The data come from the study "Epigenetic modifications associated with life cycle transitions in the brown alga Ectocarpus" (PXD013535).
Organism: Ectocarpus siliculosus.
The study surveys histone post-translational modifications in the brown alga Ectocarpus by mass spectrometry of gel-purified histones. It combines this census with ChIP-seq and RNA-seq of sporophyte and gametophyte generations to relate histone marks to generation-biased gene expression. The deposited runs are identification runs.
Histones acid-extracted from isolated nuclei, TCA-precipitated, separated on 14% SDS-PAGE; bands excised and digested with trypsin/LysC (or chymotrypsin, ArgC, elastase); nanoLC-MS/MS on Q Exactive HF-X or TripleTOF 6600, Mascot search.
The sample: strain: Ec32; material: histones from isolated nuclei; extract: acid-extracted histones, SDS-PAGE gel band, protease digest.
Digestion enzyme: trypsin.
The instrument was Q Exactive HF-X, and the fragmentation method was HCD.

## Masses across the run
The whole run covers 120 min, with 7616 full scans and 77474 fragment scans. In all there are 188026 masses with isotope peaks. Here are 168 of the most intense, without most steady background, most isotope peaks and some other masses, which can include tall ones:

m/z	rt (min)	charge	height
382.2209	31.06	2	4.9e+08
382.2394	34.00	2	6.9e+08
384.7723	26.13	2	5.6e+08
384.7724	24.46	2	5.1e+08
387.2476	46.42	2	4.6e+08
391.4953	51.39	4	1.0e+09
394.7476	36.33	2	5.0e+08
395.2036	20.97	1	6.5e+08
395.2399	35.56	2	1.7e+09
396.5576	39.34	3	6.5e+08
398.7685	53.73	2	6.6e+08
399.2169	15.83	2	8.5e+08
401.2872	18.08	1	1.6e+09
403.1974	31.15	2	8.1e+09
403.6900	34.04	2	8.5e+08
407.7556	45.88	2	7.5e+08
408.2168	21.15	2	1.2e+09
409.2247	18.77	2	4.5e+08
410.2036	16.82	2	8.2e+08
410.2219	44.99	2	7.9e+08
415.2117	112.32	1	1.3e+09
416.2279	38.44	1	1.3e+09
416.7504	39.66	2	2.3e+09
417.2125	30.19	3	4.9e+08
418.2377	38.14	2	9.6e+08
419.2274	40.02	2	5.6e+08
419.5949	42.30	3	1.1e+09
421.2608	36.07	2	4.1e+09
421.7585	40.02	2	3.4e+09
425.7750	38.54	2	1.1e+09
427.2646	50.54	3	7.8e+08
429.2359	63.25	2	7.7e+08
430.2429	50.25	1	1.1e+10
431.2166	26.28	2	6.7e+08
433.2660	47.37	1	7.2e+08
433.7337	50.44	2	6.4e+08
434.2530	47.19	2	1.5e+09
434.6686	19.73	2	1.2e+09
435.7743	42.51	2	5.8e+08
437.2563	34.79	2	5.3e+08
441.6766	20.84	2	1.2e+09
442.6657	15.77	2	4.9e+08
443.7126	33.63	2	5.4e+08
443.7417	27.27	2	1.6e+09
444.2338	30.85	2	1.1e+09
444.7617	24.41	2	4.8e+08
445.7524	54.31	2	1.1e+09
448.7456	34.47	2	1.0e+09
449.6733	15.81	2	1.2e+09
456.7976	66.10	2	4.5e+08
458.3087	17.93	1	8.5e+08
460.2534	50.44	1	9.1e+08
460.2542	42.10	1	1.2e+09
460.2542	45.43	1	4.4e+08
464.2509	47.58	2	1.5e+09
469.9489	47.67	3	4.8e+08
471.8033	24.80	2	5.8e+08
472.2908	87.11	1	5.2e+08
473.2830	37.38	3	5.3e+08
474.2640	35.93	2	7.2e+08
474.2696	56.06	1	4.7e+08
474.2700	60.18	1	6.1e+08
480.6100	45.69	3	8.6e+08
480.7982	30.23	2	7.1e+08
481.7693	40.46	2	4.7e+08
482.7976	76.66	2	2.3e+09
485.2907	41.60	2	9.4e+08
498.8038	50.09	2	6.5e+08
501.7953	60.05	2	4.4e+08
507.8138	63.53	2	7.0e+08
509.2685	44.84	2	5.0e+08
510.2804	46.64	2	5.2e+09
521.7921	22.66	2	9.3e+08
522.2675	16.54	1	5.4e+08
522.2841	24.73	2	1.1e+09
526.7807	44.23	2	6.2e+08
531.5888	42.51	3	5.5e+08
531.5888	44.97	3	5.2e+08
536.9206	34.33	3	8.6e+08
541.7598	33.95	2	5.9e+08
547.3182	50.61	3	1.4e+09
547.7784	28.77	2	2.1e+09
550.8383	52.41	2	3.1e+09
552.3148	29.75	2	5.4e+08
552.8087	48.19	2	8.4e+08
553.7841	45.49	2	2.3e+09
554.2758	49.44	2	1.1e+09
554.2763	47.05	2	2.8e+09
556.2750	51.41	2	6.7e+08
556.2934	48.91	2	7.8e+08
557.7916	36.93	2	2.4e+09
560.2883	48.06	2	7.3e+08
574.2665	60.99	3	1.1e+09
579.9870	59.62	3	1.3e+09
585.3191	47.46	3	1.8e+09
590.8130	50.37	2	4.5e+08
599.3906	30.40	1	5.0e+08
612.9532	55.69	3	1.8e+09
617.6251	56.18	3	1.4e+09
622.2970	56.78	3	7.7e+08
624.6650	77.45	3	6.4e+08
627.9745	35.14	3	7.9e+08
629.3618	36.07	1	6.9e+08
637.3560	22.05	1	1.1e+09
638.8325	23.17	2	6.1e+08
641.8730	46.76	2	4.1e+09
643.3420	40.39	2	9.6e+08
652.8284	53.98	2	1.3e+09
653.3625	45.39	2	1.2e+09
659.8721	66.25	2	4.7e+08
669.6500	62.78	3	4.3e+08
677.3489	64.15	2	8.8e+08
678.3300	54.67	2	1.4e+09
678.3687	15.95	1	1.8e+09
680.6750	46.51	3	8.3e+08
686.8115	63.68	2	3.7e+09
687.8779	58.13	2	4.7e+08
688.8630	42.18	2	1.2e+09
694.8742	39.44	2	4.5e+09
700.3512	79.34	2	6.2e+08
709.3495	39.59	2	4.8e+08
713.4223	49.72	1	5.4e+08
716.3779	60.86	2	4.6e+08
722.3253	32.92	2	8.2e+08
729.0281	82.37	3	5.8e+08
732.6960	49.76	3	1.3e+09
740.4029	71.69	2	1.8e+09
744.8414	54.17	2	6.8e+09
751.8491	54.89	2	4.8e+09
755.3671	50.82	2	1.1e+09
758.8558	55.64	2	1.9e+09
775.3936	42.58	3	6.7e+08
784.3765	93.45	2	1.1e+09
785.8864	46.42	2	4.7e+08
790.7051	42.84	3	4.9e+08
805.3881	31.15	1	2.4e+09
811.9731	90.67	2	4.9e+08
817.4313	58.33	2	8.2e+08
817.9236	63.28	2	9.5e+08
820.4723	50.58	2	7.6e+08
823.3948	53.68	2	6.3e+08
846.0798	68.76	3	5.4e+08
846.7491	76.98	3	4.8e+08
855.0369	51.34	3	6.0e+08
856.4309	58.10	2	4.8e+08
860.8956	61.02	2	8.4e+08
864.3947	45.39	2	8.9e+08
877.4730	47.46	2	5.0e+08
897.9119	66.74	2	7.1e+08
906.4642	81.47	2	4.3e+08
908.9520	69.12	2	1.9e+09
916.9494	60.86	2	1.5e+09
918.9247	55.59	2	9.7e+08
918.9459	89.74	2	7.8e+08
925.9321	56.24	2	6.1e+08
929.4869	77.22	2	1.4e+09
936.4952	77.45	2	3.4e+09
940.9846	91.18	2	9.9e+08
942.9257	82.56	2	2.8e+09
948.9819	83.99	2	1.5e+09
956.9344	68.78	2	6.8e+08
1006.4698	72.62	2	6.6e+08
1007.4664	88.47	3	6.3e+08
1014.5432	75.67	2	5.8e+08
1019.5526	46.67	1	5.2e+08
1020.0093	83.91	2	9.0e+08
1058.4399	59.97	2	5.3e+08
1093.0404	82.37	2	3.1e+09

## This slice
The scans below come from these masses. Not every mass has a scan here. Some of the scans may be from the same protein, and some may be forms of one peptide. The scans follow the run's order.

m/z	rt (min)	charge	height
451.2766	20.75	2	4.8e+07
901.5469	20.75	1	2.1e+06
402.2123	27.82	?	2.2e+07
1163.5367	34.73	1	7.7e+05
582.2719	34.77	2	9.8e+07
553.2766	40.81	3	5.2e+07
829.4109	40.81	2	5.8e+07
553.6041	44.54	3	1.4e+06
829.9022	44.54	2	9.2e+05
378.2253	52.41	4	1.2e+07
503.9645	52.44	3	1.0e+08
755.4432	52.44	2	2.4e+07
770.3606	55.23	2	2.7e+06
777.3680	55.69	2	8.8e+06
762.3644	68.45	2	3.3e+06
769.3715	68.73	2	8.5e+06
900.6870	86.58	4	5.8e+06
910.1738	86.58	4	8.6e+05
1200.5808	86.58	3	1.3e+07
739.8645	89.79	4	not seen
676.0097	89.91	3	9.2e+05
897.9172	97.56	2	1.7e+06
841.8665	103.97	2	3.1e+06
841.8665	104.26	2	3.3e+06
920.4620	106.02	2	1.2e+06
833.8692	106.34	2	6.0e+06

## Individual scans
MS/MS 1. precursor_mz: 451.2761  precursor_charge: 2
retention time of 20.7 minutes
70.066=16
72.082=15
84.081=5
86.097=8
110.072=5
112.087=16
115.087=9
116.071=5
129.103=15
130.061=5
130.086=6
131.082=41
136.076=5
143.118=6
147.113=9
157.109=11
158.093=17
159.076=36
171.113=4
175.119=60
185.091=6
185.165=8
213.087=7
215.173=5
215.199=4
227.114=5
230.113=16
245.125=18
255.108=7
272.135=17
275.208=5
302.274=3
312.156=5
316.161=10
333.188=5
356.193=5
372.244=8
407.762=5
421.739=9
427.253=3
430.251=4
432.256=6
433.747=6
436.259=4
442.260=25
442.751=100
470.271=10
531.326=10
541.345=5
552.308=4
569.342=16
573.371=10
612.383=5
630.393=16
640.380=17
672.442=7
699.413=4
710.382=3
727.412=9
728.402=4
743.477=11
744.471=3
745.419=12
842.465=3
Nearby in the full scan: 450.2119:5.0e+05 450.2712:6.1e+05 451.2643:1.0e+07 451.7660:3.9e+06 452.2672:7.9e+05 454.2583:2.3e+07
Peak labels: 147.113 y(1); 275.208 y(2); 573.371 y(5); 672.442 y(6); 743.477 y(7); 372.244 y(7)^2+; 407.762 y(8)^2+; 159.076 b(2); 230.113 b(3); 129.103 y(1)-H2O; 130.086 y(1)-NH3; 131.082 a(2); 356.193 internal AAVN; 72.082 imm(V); 84.081 imm(K-NH3); 86.097 imm(L/I)
Peptide candidates:
- SAAVNALKK - very strong
Likely co-fragmented peptide: RDVVVASR (2+, m/z 451.26): 175.119 y(1); 272.135 b(2); 333.188 y(3); 432.256 y(4); 470.271 b(4); 531.326 y(5); 569.342 b(5); 630.393 y(6); 640.380 b(6); 727.412 b(7); 745.419 y(7)

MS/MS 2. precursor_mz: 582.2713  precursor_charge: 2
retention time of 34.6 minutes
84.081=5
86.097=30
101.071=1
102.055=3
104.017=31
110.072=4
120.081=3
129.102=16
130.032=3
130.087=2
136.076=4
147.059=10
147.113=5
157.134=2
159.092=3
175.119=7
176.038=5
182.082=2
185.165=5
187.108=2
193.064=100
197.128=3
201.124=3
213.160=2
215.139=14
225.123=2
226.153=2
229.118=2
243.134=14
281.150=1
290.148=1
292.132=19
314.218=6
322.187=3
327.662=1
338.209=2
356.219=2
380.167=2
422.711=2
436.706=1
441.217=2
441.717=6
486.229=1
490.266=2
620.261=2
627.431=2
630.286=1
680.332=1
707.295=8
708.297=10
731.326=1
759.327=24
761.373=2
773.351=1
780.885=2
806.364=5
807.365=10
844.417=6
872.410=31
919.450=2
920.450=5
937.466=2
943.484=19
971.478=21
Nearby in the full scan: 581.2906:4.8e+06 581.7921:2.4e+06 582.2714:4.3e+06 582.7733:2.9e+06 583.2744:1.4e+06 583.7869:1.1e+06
Peak labels: 193.064 y(1); 292.132 y(2); 486.229 b(4); 630.286 b(6); 759.327 b(7); 380.167 b(7)^2+; 872.410 b(8); 436.706 b(8)^2+; 971.478 b(9); 187.108 a(2); 844.417 a(8); 943.484 a(9); 185.165 internal LV-CO; 213.160 internal LV; 215.139 internal EL-CO; 225.123 internal EL-H2O; 243.134 internal EL; 86.097 imm(L/I); 102.055 imm(E)
Peptide candidates:
- VDRDSGELVC(+71.04) - strong

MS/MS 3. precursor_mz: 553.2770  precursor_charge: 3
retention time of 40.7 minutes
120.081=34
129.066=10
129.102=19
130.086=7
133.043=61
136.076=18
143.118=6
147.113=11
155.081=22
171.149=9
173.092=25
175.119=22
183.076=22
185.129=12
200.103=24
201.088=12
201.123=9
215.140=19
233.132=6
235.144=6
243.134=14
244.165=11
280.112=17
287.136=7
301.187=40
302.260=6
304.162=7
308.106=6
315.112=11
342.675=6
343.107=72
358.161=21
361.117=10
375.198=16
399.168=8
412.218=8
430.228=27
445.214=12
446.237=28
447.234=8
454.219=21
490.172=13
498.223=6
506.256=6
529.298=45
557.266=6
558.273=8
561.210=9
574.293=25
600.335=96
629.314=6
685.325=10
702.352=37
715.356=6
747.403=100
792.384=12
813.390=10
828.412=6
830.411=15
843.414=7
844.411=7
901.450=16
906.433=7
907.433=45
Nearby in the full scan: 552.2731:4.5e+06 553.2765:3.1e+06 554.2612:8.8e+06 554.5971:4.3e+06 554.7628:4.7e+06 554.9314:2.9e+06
Peak labels: 175.119 y(1); 304.162 y(2); 375.198 y(3); 446.237 y(4); 574.293 y(5); 702.352 y(6); 830.411 y(7); 901.450 y(8); 243.134 b(2); 358.161 b(3); 558.273 b(5); 629.314 b(6); 828.412 b(8); 287.136 y(2)-NH3; 557.266 y(5)-NH3; 685.325 y(6)-NH3; 342.675 y(6)-H2O^2+; 813.390 y(7)-NH3; 506.256 y(9)-H2O^2+; 215.140 a(2)
Peptide candidates:
- IEDLSAQAQQQAAER - very strong

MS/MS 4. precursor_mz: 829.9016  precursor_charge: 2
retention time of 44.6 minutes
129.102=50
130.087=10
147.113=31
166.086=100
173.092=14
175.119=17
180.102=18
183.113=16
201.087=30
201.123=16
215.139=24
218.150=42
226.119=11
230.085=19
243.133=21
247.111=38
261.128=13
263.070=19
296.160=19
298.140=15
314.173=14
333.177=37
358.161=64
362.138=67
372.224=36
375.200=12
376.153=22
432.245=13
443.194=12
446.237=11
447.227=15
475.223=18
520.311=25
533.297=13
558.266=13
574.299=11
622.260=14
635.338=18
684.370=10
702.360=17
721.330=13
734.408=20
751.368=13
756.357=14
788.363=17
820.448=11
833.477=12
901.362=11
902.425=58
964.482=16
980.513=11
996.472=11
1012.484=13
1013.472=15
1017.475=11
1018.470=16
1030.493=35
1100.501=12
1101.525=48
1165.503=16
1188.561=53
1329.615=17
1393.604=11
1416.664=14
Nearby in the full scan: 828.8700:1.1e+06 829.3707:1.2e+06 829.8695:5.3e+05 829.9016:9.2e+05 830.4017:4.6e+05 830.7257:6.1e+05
Compared with scan 3, the neutral mass is about 0.98 Da heavier. Shared peaks include that scan's b(2), b(3), b(5), y(1), y(3), y(4), y(5) and y(6). Moved by the same mass: that scan's y(8) to 902.425.
Peak labels: 175.119 y(1); 375.200 y(3); 446.237 y(4); 574.299 y(5); 702.360 y(6); 902.425 y(8); 1030.493 y(9); 1101.525 y(10); 1188.561 y(11); 1416.664 y(13); 243.133 b(2); 358.161 b(3); 558.266 b(5); 1012.484 y(9)-H2O; 1013.472 y(9)-NH3; 215.139 a(2)
Peptide candidates:
- IEDLSAQAQ(+0.98)QQAAER - strong
- IEDLSAQAQQ(+0.98)QAAER - very weak

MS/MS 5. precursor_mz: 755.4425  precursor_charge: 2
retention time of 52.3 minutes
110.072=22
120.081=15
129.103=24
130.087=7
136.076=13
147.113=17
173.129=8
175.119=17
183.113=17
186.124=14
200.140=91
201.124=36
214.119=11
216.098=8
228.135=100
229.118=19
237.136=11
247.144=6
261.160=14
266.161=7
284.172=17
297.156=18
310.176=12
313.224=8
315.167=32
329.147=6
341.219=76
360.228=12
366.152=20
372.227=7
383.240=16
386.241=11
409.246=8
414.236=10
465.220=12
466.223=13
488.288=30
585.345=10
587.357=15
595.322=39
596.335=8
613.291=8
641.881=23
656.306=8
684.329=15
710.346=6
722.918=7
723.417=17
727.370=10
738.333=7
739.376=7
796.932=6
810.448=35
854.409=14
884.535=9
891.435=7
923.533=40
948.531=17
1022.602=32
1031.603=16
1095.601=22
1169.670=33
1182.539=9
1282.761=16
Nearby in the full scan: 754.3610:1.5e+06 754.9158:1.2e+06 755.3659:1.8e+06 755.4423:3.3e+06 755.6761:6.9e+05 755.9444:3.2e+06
Peak labels: 147.113 y(1); 284.172 y(2); 383.240 y(3); 595.322 y(5); 723.417 y(6); 810.448 y(7); 923.533 y(8); 1022.602 y(9); 1169.670 y(10); 585.345 y(10)^2+; 1282.761 y(11); 641.881 y(11)^2+; 228.135 b(2); 341.219 b(3); 488.288 b(4); 587.357 b(5); 129.103 y(1)-H2O; 130.087 y(1)-NH3; 266.161 y(2)-H2O; 200.140 a(2); 313.224 a(3); 173.129 internal IS-CO; 183.113 internal IS-H2O; 201.124 internal IS; 237.136 internal VH; 247.144 internal FV; 261.160 internal LF; 360.228 internal LFV; 110.072 imm(H); 120.081 imm(F)
Peptide candidates:
- NILFVISKPDVHK - very strong

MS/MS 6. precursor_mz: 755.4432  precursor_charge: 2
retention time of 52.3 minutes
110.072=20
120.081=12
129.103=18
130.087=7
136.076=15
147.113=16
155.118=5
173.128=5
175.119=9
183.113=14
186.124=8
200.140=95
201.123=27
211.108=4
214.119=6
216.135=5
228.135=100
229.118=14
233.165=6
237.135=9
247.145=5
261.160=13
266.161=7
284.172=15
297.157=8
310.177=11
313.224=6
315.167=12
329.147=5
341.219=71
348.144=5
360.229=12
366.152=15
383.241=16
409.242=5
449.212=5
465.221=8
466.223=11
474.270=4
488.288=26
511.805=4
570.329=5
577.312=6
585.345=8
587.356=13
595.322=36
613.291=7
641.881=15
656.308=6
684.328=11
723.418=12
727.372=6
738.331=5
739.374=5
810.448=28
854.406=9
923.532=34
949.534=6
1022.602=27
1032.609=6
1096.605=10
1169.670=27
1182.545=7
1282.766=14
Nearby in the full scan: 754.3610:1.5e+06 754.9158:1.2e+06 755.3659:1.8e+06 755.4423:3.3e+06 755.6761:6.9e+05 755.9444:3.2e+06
Same precursor as scan 5 and at about the same time. Shared peaks include that scan's y(6), y(7), y(8), y(9), y(10), y(10)^2+, y(11) and y(11)^2+.
Peak labels: 147.113 y(1); 284.172 y(2); 383.241 y(3); 595.322 y(5); 723.418 y(6); 810.448 y(7); 923.532 y(8); 1022.602 y(9); 511.805 y(9)^2+; 1169.670 y(10); 585.345 y(10)^2+; 1282.766 y(11); 641.881 y(11)^2+; 228.135 b(2); 341.219 b(3); 488.288 b(4); 587.356 b(5); 129.103 y(1)-H2O; 130.087 y(1)-NH3; 266.161 y(2)-H2O; 577.312 y(5)-H2O; 211.108 b(2)-NH3; 570.329 b(5)-NH3; 200.140 a(2); 313.224 a(3); 173.128 internal IS-CO; 183.113 internal IS-H2O; 201.123 internal IS; 216.135 internal SK; 233.165 internal LF-CO; 237.135 internal VH; 247.145 internal FV; 261.160 internal LF; 360.229 internal LFV; 449.212 internal PDVH; 110.072 imm(H); 120.081 imm(F)
Peptide candidates:
- NILFVISKPDVHK - very strong

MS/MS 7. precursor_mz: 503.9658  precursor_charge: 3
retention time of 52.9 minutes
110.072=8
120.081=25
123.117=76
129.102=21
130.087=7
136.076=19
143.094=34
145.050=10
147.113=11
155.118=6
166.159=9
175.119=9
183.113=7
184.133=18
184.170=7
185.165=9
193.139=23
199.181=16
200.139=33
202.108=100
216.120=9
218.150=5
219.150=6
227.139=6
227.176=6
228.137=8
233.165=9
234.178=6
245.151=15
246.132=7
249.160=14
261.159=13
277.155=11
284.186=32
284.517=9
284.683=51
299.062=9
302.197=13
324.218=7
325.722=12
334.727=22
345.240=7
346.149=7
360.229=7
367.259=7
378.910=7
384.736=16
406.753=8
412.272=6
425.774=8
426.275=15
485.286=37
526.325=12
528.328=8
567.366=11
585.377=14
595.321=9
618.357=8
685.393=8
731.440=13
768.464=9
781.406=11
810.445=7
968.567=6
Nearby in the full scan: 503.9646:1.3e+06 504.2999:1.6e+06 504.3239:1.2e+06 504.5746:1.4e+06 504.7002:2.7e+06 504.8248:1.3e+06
The same neutral mass as scan 6, at another charge. The peaks in common include that scan's b(2), y(1), y(5) and y(7).
Peak labels: 147.113 y(1); 595.321 y(5); 810.445 y(7); 228.137 b(2); 129.102 y(1)-H2O; 130.087 y(1)-NH3; 200.139 a(2); 110.072 imm(H); 120.081 imm(F)
Peptide candidates:
- NILFVISKPDVHK - strong

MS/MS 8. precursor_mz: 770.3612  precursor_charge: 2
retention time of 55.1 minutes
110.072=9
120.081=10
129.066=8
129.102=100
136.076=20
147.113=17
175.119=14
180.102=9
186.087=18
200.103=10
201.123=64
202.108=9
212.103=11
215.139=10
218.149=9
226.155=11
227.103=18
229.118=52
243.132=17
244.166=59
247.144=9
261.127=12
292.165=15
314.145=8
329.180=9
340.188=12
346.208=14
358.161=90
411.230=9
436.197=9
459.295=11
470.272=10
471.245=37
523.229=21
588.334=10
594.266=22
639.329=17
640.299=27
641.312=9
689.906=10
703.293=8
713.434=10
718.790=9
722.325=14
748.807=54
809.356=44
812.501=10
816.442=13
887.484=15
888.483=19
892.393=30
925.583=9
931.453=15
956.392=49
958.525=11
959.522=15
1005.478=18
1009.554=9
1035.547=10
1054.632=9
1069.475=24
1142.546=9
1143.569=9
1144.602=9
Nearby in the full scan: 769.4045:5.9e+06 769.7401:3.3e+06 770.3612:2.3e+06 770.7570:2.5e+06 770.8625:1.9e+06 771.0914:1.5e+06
Peak labels: 175.119 y(1); 436.197 y(3); 523.229 y(4); 594.266 y(5); 722.325 y(6); 809.356 y(7); 956.392 y(8); 1069.475 y(9); 229.118 b(2); 358.161 b(3); 471.245 b(4); 892.393 y(8)-CH4SO; 1005.478 y(9)-CH4SO; 201.123 a(2)
Peptide candidates:
- DIELIM(+15.99)SQASC(+57.02)TR - very strong
Likely co-fragmented peptide: KYPELANDPNLELVQNKVPK (3+, m/z 770.42): 147.113 y(1); 244.166 y(2); 292.165 b(2); 713.434 y(6); 812.501 y(7); 925.583 y(8); 931.453 b(8); 1142.546 b(10)

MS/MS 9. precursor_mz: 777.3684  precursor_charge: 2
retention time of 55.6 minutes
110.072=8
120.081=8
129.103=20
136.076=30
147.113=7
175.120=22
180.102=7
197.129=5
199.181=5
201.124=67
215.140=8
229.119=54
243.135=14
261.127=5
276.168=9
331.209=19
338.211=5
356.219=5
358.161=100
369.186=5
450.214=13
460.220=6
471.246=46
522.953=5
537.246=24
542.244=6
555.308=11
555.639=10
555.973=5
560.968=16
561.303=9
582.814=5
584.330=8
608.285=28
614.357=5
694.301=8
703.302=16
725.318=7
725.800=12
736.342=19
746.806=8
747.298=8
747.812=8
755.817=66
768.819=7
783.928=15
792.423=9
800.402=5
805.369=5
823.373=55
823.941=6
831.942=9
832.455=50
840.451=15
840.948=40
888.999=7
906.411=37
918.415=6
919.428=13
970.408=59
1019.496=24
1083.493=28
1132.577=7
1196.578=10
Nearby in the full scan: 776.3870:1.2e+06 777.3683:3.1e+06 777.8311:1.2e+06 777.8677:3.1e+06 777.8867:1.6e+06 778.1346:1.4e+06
Compared with scan 8, the neutral mass is about 14.01 Da heavier. The peaks in common include scan 8's b(2), b(3), b(4) and y(1). Shifted by that mass: that scan's y(3) to 450.214, y(4) to 537.246, y(5) to 608.285, y(6) to 736.342, y(7) to 823.373.
Peak labels: 175.120 y(1); 276.168 y(2); 450.214 y(3); 537.246 y(4); 608.285 y(5); 736.342 y(6); 823.373 y(7); 970.408 y(8); 1083.493 y(9); 1196.578 y(10); 229.119 b(2); 358.161 b(3); 471.246 b(4); 584.330 b(5); 805.369 y(7)-H2O; 906.411 y(8)-CH4SO; 1019.496 y(9)-CH4SO; 1132.577 y(10)-CH4SO; 201.124 a(2); 215.140 internal IE-CO; 243.135 internal IE; 261.127 internal IM(+15.99); 338.211 internal IEL-H2O; 356.219 internal IEL
Peptide candidates:
- DIELIM(+15.99)SQASC(+71.04)TR - strong

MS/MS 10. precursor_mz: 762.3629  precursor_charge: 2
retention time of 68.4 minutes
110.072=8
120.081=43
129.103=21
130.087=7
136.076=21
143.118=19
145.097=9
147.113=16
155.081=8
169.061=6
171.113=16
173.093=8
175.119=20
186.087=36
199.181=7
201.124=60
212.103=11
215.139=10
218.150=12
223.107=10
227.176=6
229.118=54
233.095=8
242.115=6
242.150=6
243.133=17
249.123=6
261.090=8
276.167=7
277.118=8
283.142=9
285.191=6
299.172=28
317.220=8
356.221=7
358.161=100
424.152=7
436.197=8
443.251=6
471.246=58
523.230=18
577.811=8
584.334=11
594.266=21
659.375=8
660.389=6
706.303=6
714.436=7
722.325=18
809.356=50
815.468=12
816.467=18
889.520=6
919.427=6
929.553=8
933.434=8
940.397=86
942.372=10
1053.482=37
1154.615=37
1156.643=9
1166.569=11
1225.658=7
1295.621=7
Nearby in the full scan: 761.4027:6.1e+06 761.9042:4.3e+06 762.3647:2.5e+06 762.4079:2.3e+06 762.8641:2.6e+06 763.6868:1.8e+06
Against scan 8, this peptide measures about 16.00 Da lighter. Shared peaks include that scan's b(3), b(4), y(1), y(3), y(4), y(5), y(6) and y(7). Moved by the same mass: scan 8's y(8) to 940.397, y(9) to 1053.482.
Peak labels: 175.119 y(1); 276.167 y(2); 436.197 y(3); 523.230 y(4); 594.266 y(5); 722.325 y(6); 809.356 y(7); 940.397 y(8); 1053.482 y(9); 1166.569 y(10); 229.118 b(2); 358.161 b(3); 471.246 b(4); 584.334 b(5); 201.124 a(2); 443.251 a(4); 199.181 internal LI-CO; 215.139 internal IE-CO; 227.176 internal LI; 243.133 internal IE; 356.221 internal IEL
Peptide candidates:
- DIELIMSQASC(+57.02)TR - very strong

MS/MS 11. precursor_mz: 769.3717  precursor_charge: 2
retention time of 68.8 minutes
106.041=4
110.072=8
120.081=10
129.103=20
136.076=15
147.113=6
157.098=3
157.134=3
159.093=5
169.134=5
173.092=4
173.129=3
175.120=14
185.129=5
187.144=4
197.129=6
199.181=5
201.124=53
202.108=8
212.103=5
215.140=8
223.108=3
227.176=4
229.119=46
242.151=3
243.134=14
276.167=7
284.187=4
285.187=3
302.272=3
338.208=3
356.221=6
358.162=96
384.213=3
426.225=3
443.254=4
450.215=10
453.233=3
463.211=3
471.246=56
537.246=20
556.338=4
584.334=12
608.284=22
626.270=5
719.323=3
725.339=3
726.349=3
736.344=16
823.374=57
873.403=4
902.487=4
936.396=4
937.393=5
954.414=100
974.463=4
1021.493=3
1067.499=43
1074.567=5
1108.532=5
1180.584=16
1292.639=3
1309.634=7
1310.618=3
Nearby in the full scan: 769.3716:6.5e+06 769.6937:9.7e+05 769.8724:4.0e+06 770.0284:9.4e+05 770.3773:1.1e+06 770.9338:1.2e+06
Relative to scan 10, this peptide measures about 14.02 Da heavier. Shared peaks include scan 10's b(2), b(3), b(4), b(5), y(1) and y(2). Shifted by that mass: that scan's y(3) to 450.215, y(4) to 537.246, y(5) to 608.284, y(6) to 736.344, y(7) to 823.374.
Peak labels: 175.120 y(1); 276.167 y(2); 450.215 y(3); 537.246 y(4); 608.284 y(5); 736.344 y(6); 823.374 y(7); 954.414 y(8); 1067.499 y(9); 1180.584 y(10); 1309.634 y(11); 229.119 b(2); 358.162 b(3); 471.246 b(4); 584.334 b(5); 719.323 y(6)-NH3; 936.396 y(8)-H2O; 937.393 y(8)-NH3; 453.233 b(4)-H2O; 201.124 a(2); 443.254 a(4); 556.338 a(5); 199.181 internal LI-CO; 215.140 internal IE-CO; 227.176 internal LI; 243.134 internal IE; 338.208 internal IEL-H2O; 356.221 internal IEL
Peptide candidates:
- DIELIMSQASC(+71.04)TR - strong

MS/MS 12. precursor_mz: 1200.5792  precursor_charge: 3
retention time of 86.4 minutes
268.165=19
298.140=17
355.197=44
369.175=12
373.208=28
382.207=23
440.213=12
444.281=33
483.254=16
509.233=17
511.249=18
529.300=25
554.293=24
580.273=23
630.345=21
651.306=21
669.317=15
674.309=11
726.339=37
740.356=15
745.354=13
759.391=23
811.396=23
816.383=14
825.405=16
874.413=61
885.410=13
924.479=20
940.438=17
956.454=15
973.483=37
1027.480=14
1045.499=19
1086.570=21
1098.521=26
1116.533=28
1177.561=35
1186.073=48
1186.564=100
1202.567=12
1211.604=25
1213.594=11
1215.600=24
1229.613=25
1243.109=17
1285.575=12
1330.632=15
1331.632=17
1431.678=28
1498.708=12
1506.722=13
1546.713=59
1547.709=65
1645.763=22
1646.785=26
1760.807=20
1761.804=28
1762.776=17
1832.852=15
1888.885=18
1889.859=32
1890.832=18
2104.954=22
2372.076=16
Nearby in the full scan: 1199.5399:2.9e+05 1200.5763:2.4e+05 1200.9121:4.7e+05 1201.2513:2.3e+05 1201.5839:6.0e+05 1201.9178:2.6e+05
Peak labels: 373.208 y(3); 529.300 y(5); 630.345 y(6); 759.391 y(7); 874.413 y(8); 973.483 y(9); 1086.570 y(10); 1215.600 y(11); 1330.632 y(12); 1431.678 y(13); 1546.713 y(14); 1645.763 y(15); 1760.807 y(16); 1888.885 y(18); 1186.073 y(23)^2+; 674.309 b(7); 745.354 b(8); 816.383 b(9); 1045.499 b(12); 1116.533 b(13); 1229.613 b(14); 355.197 y(3)-H2O; 1177.561 y(23)-NH3^2+; 885.410 b(10)-H2O; 956.454 b(11)-H2O; 1027.480 b(12)-H2O; 1098.521 b(13)-H2O; 1211.604 b(14)-H2O; 268.165 internal PAV; 298.140 internal APE; 369.175 internal APEA; 382.207 internal PAVN; 440.213 internal PEAAA; 483.254 internal PAVNT; 511.249 internal PEAAAA; 1186.564 y(23)^2+ iso1; 1331.632 y(12) iso1; 1547.709 y(14) iso1; 1761.804 y(16) iso1
Peptide candidates:
- FSAPEAAAASAAAIPAVNTGADVDTDELVDETGVEPK - very strong

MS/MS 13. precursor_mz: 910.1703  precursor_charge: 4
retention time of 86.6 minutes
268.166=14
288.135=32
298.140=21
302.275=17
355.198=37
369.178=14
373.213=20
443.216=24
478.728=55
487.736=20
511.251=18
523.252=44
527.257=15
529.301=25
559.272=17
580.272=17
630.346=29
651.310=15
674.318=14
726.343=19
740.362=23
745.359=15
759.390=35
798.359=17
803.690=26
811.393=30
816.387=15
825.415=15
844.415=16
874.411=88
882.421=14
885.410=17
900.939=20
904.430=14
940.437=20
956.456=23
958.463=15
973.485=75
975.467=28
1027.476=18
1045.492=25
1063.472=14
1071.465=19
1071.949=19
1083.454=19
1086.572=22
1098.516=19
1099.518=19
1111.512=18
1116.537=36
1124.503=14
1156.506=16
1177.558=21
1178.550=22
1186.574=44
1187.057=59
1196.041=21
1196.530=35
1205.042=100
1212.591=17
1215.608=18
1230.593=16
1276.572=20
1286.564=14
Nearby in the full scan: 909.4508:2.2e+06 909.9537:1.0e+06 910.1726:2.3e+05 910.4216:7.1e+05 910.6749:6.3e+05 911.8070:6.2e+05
Peak labels: 373.213 y(3); 529.301 y(5); 630.346 y(6); 759.390 y(7); 874.411 y(8); 973.485 y(9); 1086.572 y(10); 1215.608 y(11); 1071.465 y(20)^2+; 1156.506 y(22)^2+; 1205.042 y(23)^2+; 674.318 b(7); 745.359 b(8); 816.387 b(9); 1045.492 b(12); 1116.537 b(13); 355.198 y(3)-H2O; 478.728 y(9)-NH3^2+; 1196.041 y(23)-H2O^2+; 1196.530 y(23)-NH3^2+; 288.135 b(3)-H2O; 885.410 b(10)-H2O; 956.456 b(11)-H2O; 1027.476 b(12)-H2O; 1098.516 b(13)-H2O; 268.166 internal PAV; 298.140 internal APE; 369.178 internal APEA; 511.251 internal PEAAAA; 1099.518 b(13)-H2O iso1
Peptide candidates:
- FSAPEAAAASAAAIPAVNTGADVDTDELVDETGVEPK, carrying a calcium ion in place of two protons (+37.947 Da) at an undetermined site - weak

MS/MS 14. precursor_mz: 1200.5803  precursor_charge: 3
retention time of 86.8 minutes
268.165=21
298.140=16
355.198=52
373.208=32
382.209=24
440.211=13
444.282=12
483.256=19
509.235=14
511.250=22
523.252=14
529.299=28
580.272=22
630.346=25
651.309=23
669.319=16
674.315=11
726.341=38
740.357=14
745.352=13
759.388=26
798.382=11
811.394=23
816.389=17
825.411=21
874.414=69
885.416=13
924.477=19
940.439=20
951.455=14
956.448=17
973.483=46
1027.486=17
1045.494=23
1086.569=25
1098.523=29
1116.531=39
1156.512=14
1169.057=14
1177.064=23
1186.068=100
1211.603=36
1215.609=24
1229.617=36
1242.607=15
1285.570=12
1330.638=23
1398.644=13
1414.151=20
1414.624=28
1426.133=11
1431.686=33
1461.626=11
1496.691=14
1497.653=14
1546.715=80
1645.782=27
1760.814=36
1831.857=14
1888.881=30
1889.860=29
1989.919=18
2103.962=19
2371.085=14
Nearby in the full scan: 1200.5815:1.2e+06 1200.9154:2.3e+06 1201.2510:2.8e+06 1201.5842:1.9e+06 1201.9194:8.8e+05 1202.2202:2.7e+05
The same precursor as scan 12 and at about the same time. Recurring here: that scan's y(11), y(12), y(13), y(14), y(15), y(16), y(18) and y(23)^2+.
Peak labels: 373.208 y(3); 529.299 y(5); 630.346 y(6); 759.388 y(7); 874.414 y(8); 973.483 y(9); 1086.569 y(10); 1215.609 y(11); 1330.638 y(12); 1431.686 y(13); 1546.715 y(14); 1645.782 y(15); 1760.814 y(16); 1831.857 y(17); 1888.881 y(18); 1989.919 y(19); 2103.962 y(20); 1186.068 y(23)^2+; 1242.607 y(24)^2+; 674.315 b(7); 745.352 b(8); 816.389 b(9); 1045.494 b(12); 1116.531 b(13); 1229.617 b(14); 355.198 y(3)-H2O; 1177.064 y(23)-H2O^2+; 798.382 b(9)-H2O; 885.416 b(10)-H2O; 956.448 b(11)-H2O; 1027.486 b(12)-H2O; 1098.523 b(13)-H2O; 1211.603 b(14)-H2O; 268.165 internal PAV; 298.140 internal APE; 382.209 internal PAVN; 440.211 internal PEAAA; 483.256 internal PAVNT; 511.250 internal PEAAAA
Peptide candidates:
- FSAPEAAAASAAAIPAVNTGADVDTDELVDETGVEPK - very strong

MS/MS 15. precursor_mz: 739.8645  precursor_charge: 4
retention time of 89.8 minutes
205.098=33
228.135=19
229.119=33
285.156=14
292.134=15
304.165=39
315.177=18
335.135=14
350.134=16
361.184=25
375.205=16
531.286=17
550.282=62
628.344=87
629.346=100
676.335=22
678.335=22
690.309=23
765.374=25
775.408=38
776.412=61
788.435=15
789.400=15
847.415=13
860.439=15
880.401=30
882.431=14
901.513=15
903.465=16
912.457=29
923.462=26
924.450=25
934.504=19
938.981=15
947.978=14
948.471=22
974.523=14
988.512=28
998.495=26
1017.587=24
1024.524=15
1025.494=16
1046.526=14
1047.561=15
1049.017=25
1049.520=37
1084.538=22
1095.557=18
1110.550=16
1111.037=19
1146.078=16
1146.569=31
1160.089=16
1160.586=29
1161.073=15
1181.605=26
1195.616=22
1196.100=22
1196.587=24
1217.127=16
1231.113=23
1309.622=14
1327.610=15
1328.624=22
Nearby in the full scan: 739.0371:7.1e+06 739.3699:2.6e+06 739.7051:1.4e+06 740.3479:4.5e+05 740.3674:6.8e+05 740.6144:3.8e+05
Peak labels: 292.134 y(2); 912.457 y(15)^2+; 947.978 y(16)^2+; 998.495 y(17)^2+; 1049.017 y(18)^2+; 1084.538 y(19)^2+; 205.098 b(2); 304.165 b(3); 375.205 b(4); 690.309 b(7); 789.400 b(22)^3+; 938.981 y(16)-H2O^2+; 948.471 y(16)^2+ iso1; 1049.520 y(18)^2+ iso1
Peptide candidates:
- FGVAAEDVATTAYEIVRVDRDSGELVC(+71.04) - very weak

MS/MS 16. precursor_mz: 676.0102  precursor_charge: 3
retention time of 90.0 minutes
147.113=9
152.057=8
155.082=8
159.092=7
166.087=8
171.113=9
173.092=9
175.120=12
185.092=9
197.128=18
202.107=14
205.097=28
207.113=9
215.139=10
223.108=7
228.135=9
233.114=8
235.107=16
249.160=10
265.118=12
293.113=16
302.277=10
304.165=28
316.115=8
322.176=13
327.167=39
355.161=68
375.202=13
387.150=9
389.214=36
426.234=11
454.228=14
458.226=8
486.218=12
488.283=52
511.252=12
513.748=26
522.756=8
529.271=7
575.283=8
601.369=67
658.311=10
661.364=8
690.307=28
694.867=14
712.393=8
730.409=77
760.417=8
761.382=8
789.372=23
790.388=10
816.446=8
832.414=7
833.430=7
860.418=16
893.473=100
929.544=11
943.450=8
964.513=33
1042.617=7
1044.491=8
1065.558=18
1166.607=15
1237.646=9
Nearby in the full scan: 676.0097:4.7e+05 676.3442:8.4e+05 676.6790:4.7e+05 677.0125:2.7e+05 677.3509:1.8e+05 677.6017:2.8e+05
Peak labels: 233.114 y(2); 389.214 y(3); 488.283 y(4); 601.369 y(5); 730.409 y(6); 893.473 y(7); 964.513 y(8); 1065.558 y(9); 1166.607 y(10); 1237.646 y(11); 205.097 b(2); 304.165 b(3); 375.202 b(4); 575.283 b(6); 690.307 b(7); 789.372 b(8); 860.418 b(9); 712.393 y(6)-H2O; 943.450 b(10)-H2O; 1044.491 b(11)-H2O; 761.382 a(8); 155.082 internal AT-H2O; 171.113 internal VA; 173.092 internal AT; 207.113 internal AY-CO; 228.135 internal GVA; 235.107 internal AY; 265.118 internal YE-CO; 293.113 internal YE; 316.115 internal AED; 387.150 internal AAED
Peptide candidates:
- FGVAAEDVATTAYEIVRVD - very strong

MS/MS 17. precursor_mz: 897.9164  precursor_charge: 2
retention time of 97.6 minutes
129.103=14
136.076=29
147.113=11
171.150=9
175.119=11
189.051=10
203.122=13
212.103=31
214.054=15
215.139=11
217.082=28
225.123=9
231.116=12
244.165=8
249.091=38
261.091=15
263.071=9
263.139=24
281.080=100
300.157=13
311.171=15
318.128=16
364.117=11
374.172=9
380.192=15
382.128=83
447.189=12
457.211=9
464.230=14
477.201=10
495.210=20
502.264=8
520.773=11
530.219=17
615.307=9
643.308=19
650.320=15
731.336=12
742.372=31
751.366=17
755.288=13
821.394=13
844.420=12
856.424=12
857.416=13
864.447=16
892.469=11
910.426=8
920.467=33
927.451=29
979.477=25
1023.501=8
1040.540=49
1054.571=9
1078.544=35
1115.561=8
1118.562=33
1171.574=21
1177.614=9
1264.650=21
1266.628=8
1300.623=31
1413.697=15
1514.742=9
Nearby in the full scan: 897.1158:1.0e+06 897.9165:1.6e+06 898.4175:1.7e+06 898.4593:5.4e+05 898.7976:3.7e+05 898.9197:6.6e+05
Peak labels: 281.080 y(2); 382.128 y(3); 495.210 y(4); 755.288 y(6); 530.219 b(5); 643.308 b(6); 742.372 b(7); 856.424 b(8); 927.451 b(9); 464.230 b(9)^2+; 1040.540 b(10); 520.773 b(10)^2+; 1171.574 b(11); 1300.623 b(12); 1413.697 b(13); 1514.742 b(14); 217.082 y(2)-CH4SO; 263.071 y(2)-H2O; 318.128 y(3)-CH4SO; 364.117 y(3)-H2O; 477.201 y(4)-H2O; 910.426 b(9)-NH3; 1023.501 b(10)-NH3; 615.307 a(6); 215.139 internal LT; 249.091 internal TM(+15.99); 261.091 internal ME; 374.172 internal IME
Peptide candidates:
- KNDGDIVNAIMELTM(+15.99)D - very strong

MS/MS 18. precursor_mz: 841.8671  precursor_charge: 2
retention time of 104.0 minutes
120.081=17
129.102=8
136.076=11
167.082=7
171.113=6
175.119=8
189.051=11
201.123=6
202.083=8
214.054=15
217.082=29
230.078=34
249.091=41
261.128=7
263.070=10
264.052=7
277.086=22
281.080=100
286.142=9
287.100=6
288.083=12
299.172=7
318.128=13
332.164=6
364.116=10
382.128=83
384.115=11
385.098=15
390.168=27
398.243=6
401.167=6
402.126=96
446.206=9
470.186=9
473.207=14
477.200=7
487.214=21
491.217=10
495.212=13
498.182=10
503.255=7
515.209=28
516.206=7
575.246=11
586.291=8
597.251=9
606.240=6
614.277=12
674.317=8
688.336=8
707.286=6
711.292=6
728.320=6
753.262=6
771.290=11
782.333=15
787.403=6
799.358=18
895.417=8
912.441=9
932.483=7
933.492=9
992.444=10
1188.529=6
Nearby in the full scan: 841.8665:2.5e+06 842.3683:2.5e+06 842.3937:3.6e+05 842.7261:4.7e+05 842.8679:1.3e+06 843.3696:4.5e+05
Compared with scan 17, this peptide measures about 112.10 Da lighter. Shared peaks include that scan's y(2), y(3) and y(4). Shifted by that mass: scan 17's b(12) to 1188.529 (b(11) here).
Peak labels: 281.080 y(2); 382.128 y(3); 495.212 y(4); 771.290 y(6); 230.078 b(2); 287.100 b(3); 402.126 b(4); 515.209 b(5); 614.277 b(6); 728.320 b(7); 799.358 b(8); 912.441 b(9); 1188.529 b(11); 217.082 y(2)-CH4SO; 263.070 y(2)-H2O; 318.128 y(3)-CH4SO; 364.116 y(3)-H2O; 477.200 y(4)-H2O; 606.240 y(5)-H2O; 384.115 b(4)-H2O; 385.098 b(4)-NH3; 498.182 b(5)-NH3; 597.251 b(6)-NH3; 711.292 b(7)-NH3; 782.333 b(8)-NH3; 895.417 b(9)-NH3; 202.083 a(2); 487.214 a(5); 249.091 internal TM(+15.99); 261.128 internal IM(+15.99); 277.086 internal M(+15.99)E; 286.142 internal GDI; 288.083 internal DGD; 299.172 internal NAI; 332.164 internal AIM(+15.99); 390.168 internal IM(+15.99)E; 398.243 internal IVNA; 401.167 internal DGDI; 446.206 internal NAIM(+15.99); 491.217 internal M(+15.99)ELT; 503.255 internal IM(+15.99)EL
Peptide candidates:
- NDGDIVNAIM(+15.99)ELTM(+15.99)D - very strong

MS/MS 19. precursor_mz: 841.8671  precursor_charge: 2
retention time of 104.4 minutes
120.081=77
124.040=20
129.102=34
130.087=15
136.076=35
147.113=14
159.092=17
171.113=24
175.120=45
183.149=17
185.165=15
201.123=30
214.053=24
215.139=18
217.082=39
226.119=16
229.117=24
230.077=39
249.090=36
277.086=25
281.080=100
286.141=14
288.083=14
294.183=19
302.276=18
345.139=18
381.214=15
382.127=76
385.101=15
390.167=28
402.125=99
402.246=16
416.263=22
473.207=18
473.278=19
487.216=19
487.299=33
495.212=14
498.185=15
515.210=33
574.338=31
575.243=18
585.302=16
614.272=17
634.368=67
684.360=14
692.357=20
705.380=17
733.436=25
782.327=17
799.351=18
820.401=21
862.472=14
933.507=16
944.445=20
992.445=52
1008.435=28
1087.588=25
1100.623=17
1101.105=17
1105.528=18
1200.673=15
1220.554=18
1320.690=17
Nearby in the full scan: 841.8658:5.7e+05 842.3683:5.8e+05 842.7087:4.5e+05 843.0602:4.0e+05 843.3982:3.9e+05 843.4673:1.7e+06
The same precursor as scan 18 and at about the same time. Shared peaks include scan 18's b(2), b(4), b(5), b(6), b(8), y(2), y(3) and y(4).
Peak labels: 281.080 y(2); 382.127 y(3); 495.212 y(4); 230.077 b(2); 402.125 b(4); 515.210 b(5); 614.272 b(6); 799.351 b(8); 217.082 y(2)-CH4SO; 385.101 b(4)-NH3; 498.185 b(5)-NH3; 782.327 b(8)-NH3; 487.216 a(5); 286.141 internal GDI; 288.083 internal DGD; 390.167 internal IM(+15.99)E
Peptide candidates:
- NDGDIVNAIM(+15.99)ELTM(+15.99)D - very strong
Likely co-fragmented peptide: GM(+15.99)PTSLWVSTTQDLGDDMTANLR (3+, m/z 842.39): 175.120 y(1); 402.246 y(3); 820.401 y(7); 992.445 y(9); 1105.528 y(10); 1220.554 y(11)

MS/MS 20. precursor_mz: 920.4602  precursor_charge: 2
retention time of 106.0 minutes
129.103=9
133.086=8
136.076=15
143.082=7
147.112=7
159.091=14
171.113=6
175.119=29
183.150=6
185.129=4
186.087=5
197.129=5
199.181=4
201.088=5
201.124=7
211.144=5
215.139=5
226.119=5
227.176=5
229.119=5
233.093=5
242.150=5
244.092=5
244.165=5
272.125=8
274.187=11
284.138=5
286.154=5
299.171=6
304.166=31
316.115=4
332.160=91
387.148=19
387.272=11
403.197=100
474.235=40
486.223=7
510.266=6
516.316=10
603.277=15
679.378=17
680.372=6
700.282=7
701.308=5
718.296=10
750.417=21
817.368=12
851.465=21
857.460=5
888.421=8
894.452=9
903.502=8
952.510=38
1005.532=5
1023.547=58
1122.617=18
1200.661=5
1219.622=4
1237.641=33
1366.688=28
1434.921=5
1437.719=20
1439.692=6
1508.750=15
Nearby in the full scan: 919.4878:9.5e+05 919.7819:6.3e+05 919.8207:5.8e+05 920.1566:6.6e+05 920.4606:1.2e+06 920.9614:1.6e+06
Peak labels: 175.119 y(1); 274.187 y(2); 387.272 y(3); 516.316 y(4); 679.378 y(5); 750.417 y(6); 851.465 y(7); 952.510 y(8); 1023.547 y(9); 1122.617 y(10); 1237.641 y(11); 1366.688 y(12); 1437.719 y(13); 1508.750 y(14); 233.093 b(2); 332.160 b(3); 403.197 b(4); 474.235 b(5); 603.277 b(6); 817.368 b(8); 1005.532 y(9)-H2O; 1219.622 y(11)-H2O; 304.166 a(3); 143.082 internal AA; 171.113 internal VA; 201.088 internal AE; 242.150 internal VAA; 272.125 internal AAE; 299.171 internal GVAA; 316.115 internal AED; 387.148 internal AAED; 136.076 imm(Y)
Peptide candidates:
- (+27.99)-FGVAAEDVATTAYEIVR - strong

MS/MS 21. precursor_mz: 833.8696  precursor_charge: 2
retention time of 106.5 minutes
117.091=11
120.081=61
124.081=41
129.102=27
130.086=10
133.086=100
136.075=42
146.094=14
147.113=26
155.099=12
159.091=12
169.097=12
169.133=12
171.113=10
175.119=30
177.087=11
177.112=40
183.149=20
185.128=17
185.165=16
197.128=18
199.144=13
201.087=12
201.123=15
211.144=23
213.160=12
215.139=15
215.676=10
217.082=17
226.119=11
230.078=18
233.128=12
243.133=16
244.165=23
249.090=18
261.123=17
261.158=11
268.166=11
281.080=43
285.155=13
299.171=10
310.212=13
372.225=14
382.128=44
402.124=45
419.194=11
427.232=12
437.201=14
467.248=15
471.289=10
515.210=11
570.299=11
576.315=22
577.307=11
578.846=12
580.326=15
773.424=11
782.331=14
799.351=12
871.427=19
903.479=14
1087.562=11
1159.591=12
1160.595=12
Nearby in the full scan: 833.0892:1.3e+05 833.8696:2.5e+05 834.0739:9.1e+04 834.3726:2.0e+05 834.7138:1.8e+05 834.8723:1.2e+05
Compared with scan 18, the neutral mass is about 16.00 Da lighter. The peaks in common include scan 18's b(2), b(4), b(5), b(8), y(2) and y(3).
Peak labels: 281.080 y(2); 382.128 y(3); 230.078 b(2); 402.124 b(4); 515.210 b(5); 799.351 b(8); 217.082 y(2)-CH4SO; 782.331 b(8)-NH3
Peptide candidates:
- NDGDIVNAIMELTM(+15.99)D - strong

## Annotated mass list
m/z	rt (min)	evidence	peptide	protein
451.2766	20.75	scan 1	SAAVNALKK	NAC-A/B domain-containing protein (D7FUX7)
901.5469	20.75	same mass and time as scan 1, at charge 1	SAAVNALKK	NAC-A/B domain-containing protein (D7FUX7)
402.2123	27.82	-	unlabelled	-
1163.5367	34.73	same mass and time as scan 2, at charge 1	VDRDSGELVC(+71.04)	Superoxide dismutase (D8LPY1)
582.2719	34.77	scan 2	VDRDSGELVC(+71.04)	Superoxide dismutase (D8LPY1)
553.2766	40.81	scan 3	IEDLSAQAQQQAAER	NAC-A/B domain-containing protein (D7FUX7)
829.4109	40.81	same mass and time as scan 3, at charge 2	IEDLSAQAQQQAAER	NAC-A/B domain-containing protein (D7FUX7)
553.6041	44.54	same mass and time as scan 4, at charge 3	IEDLSAQAQ(+0.98)QQAAER (site uncertain)	NAC-A/B domain-containing protein (D7FUX7)
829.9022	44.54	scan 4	IEDLSAQAQ(+0.98)QQAAER (site uncertain)	NAC-A/B domain-containing protein (D7FUX7)
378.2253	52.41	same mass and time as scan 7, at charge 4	NILFVISKPDVHK	NAC-A/B domain-containing protein (D7FUX7)
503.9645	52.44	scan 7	NILFVISKPDVHK	NAC-A/B domain-containing protein (D7FUX7)
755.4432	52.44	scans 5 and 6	NILFVISKPDVHK	NAC-A/B domain-containing protein (D7FUX7)
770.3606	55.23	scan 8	DIELIM(+15.99)SQASC(+57.02)TR	NAC-A/B domain-containing protein (D7FUX7)
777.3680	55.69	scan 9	DIELIM(+15.99)SQASC(+71.04)TR	NAC-A/B domain-containing protein (D7FUX7)
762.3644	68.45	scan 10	DIELIMSQASC(+57.02)TR	NAC-A/B domain-containing protein (D7FUX7)
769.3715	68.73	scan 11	DIELIMSQASC(+71.04)TR	NAC-A/B domain-containing protein (D7FUX7)
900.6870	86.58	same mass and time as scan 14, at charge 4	FSAPEAAAASAAAIPAVNTGADVDTDELVDETGVEPK	NAC-A/B domain-containing protein (D7FUX7)
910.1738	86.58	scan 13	FSAPEAAAASAAAIPAVNTGADVDTDELVDETGVEPK plus a calcium ion in place of two protons (+37.947 Da), site not determined (only a guess)	NAC-A/B domain-containing protein (D7FUX7), if the peptide is right
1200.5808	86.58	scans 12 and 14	FSAPEAAAASAAAIPAVNTGADVDTDELVDETGVEPK	NAC-A/B domain-containing protein (D7FUX7)
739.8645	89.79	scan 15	FGVAAEDVATTAYEIVRVDRDSGELVC(+71.04) (only a guess)	Superoxide dismutase (D8LPY1), if the peptide is right
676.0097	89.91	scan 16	FGVAAEDVATTAYEIVRVD	Superoxide dismutase (D8LPY1)
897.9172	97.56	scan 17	KNDGDIVNAIMELTM(+15.99)D	NAC-A/B domain-containing protein (D7FUX7)
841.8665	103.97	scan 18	NDGDIVNAIM(+15.99)ELTM(+15.99)D	NAC-A/B domain-containing protein (D7FUX7)
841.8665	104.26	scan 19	NDGDIVNAIM(+15.99)ELTM(+15.99)D	NAC-A/B domain-containing protein (D7FUX7)
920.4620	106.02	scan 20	(+27.99)-FGVAAEDVATTAYEIVR	Superoxide dismutase (D8LPY1)
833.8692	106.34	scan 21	NDGDIVNAIMELTM(+15.99)D	NAC-A/B domain-containing protein (D7FUX7)

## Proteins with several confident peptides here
- Scans 1, 3, 4, 5, 6, 7, 8, 9, 10, 11, 12, 14, 17, 18, 19 and 21: 7 peptides of NAC-A/B domain-containing protein (Esi_0282_0008, D7FUX7). These scans cover residues 78-90 and 105-193 of its 193 residues. Scan 13 may belong here too.
- Scans 2, 16 and 20: 3 peptides of Superoxide dismutase (Esi_0056_0049, D8LPY1). These scans cover residues 287-313 of its 313 residues. Scan 15 may belong here too.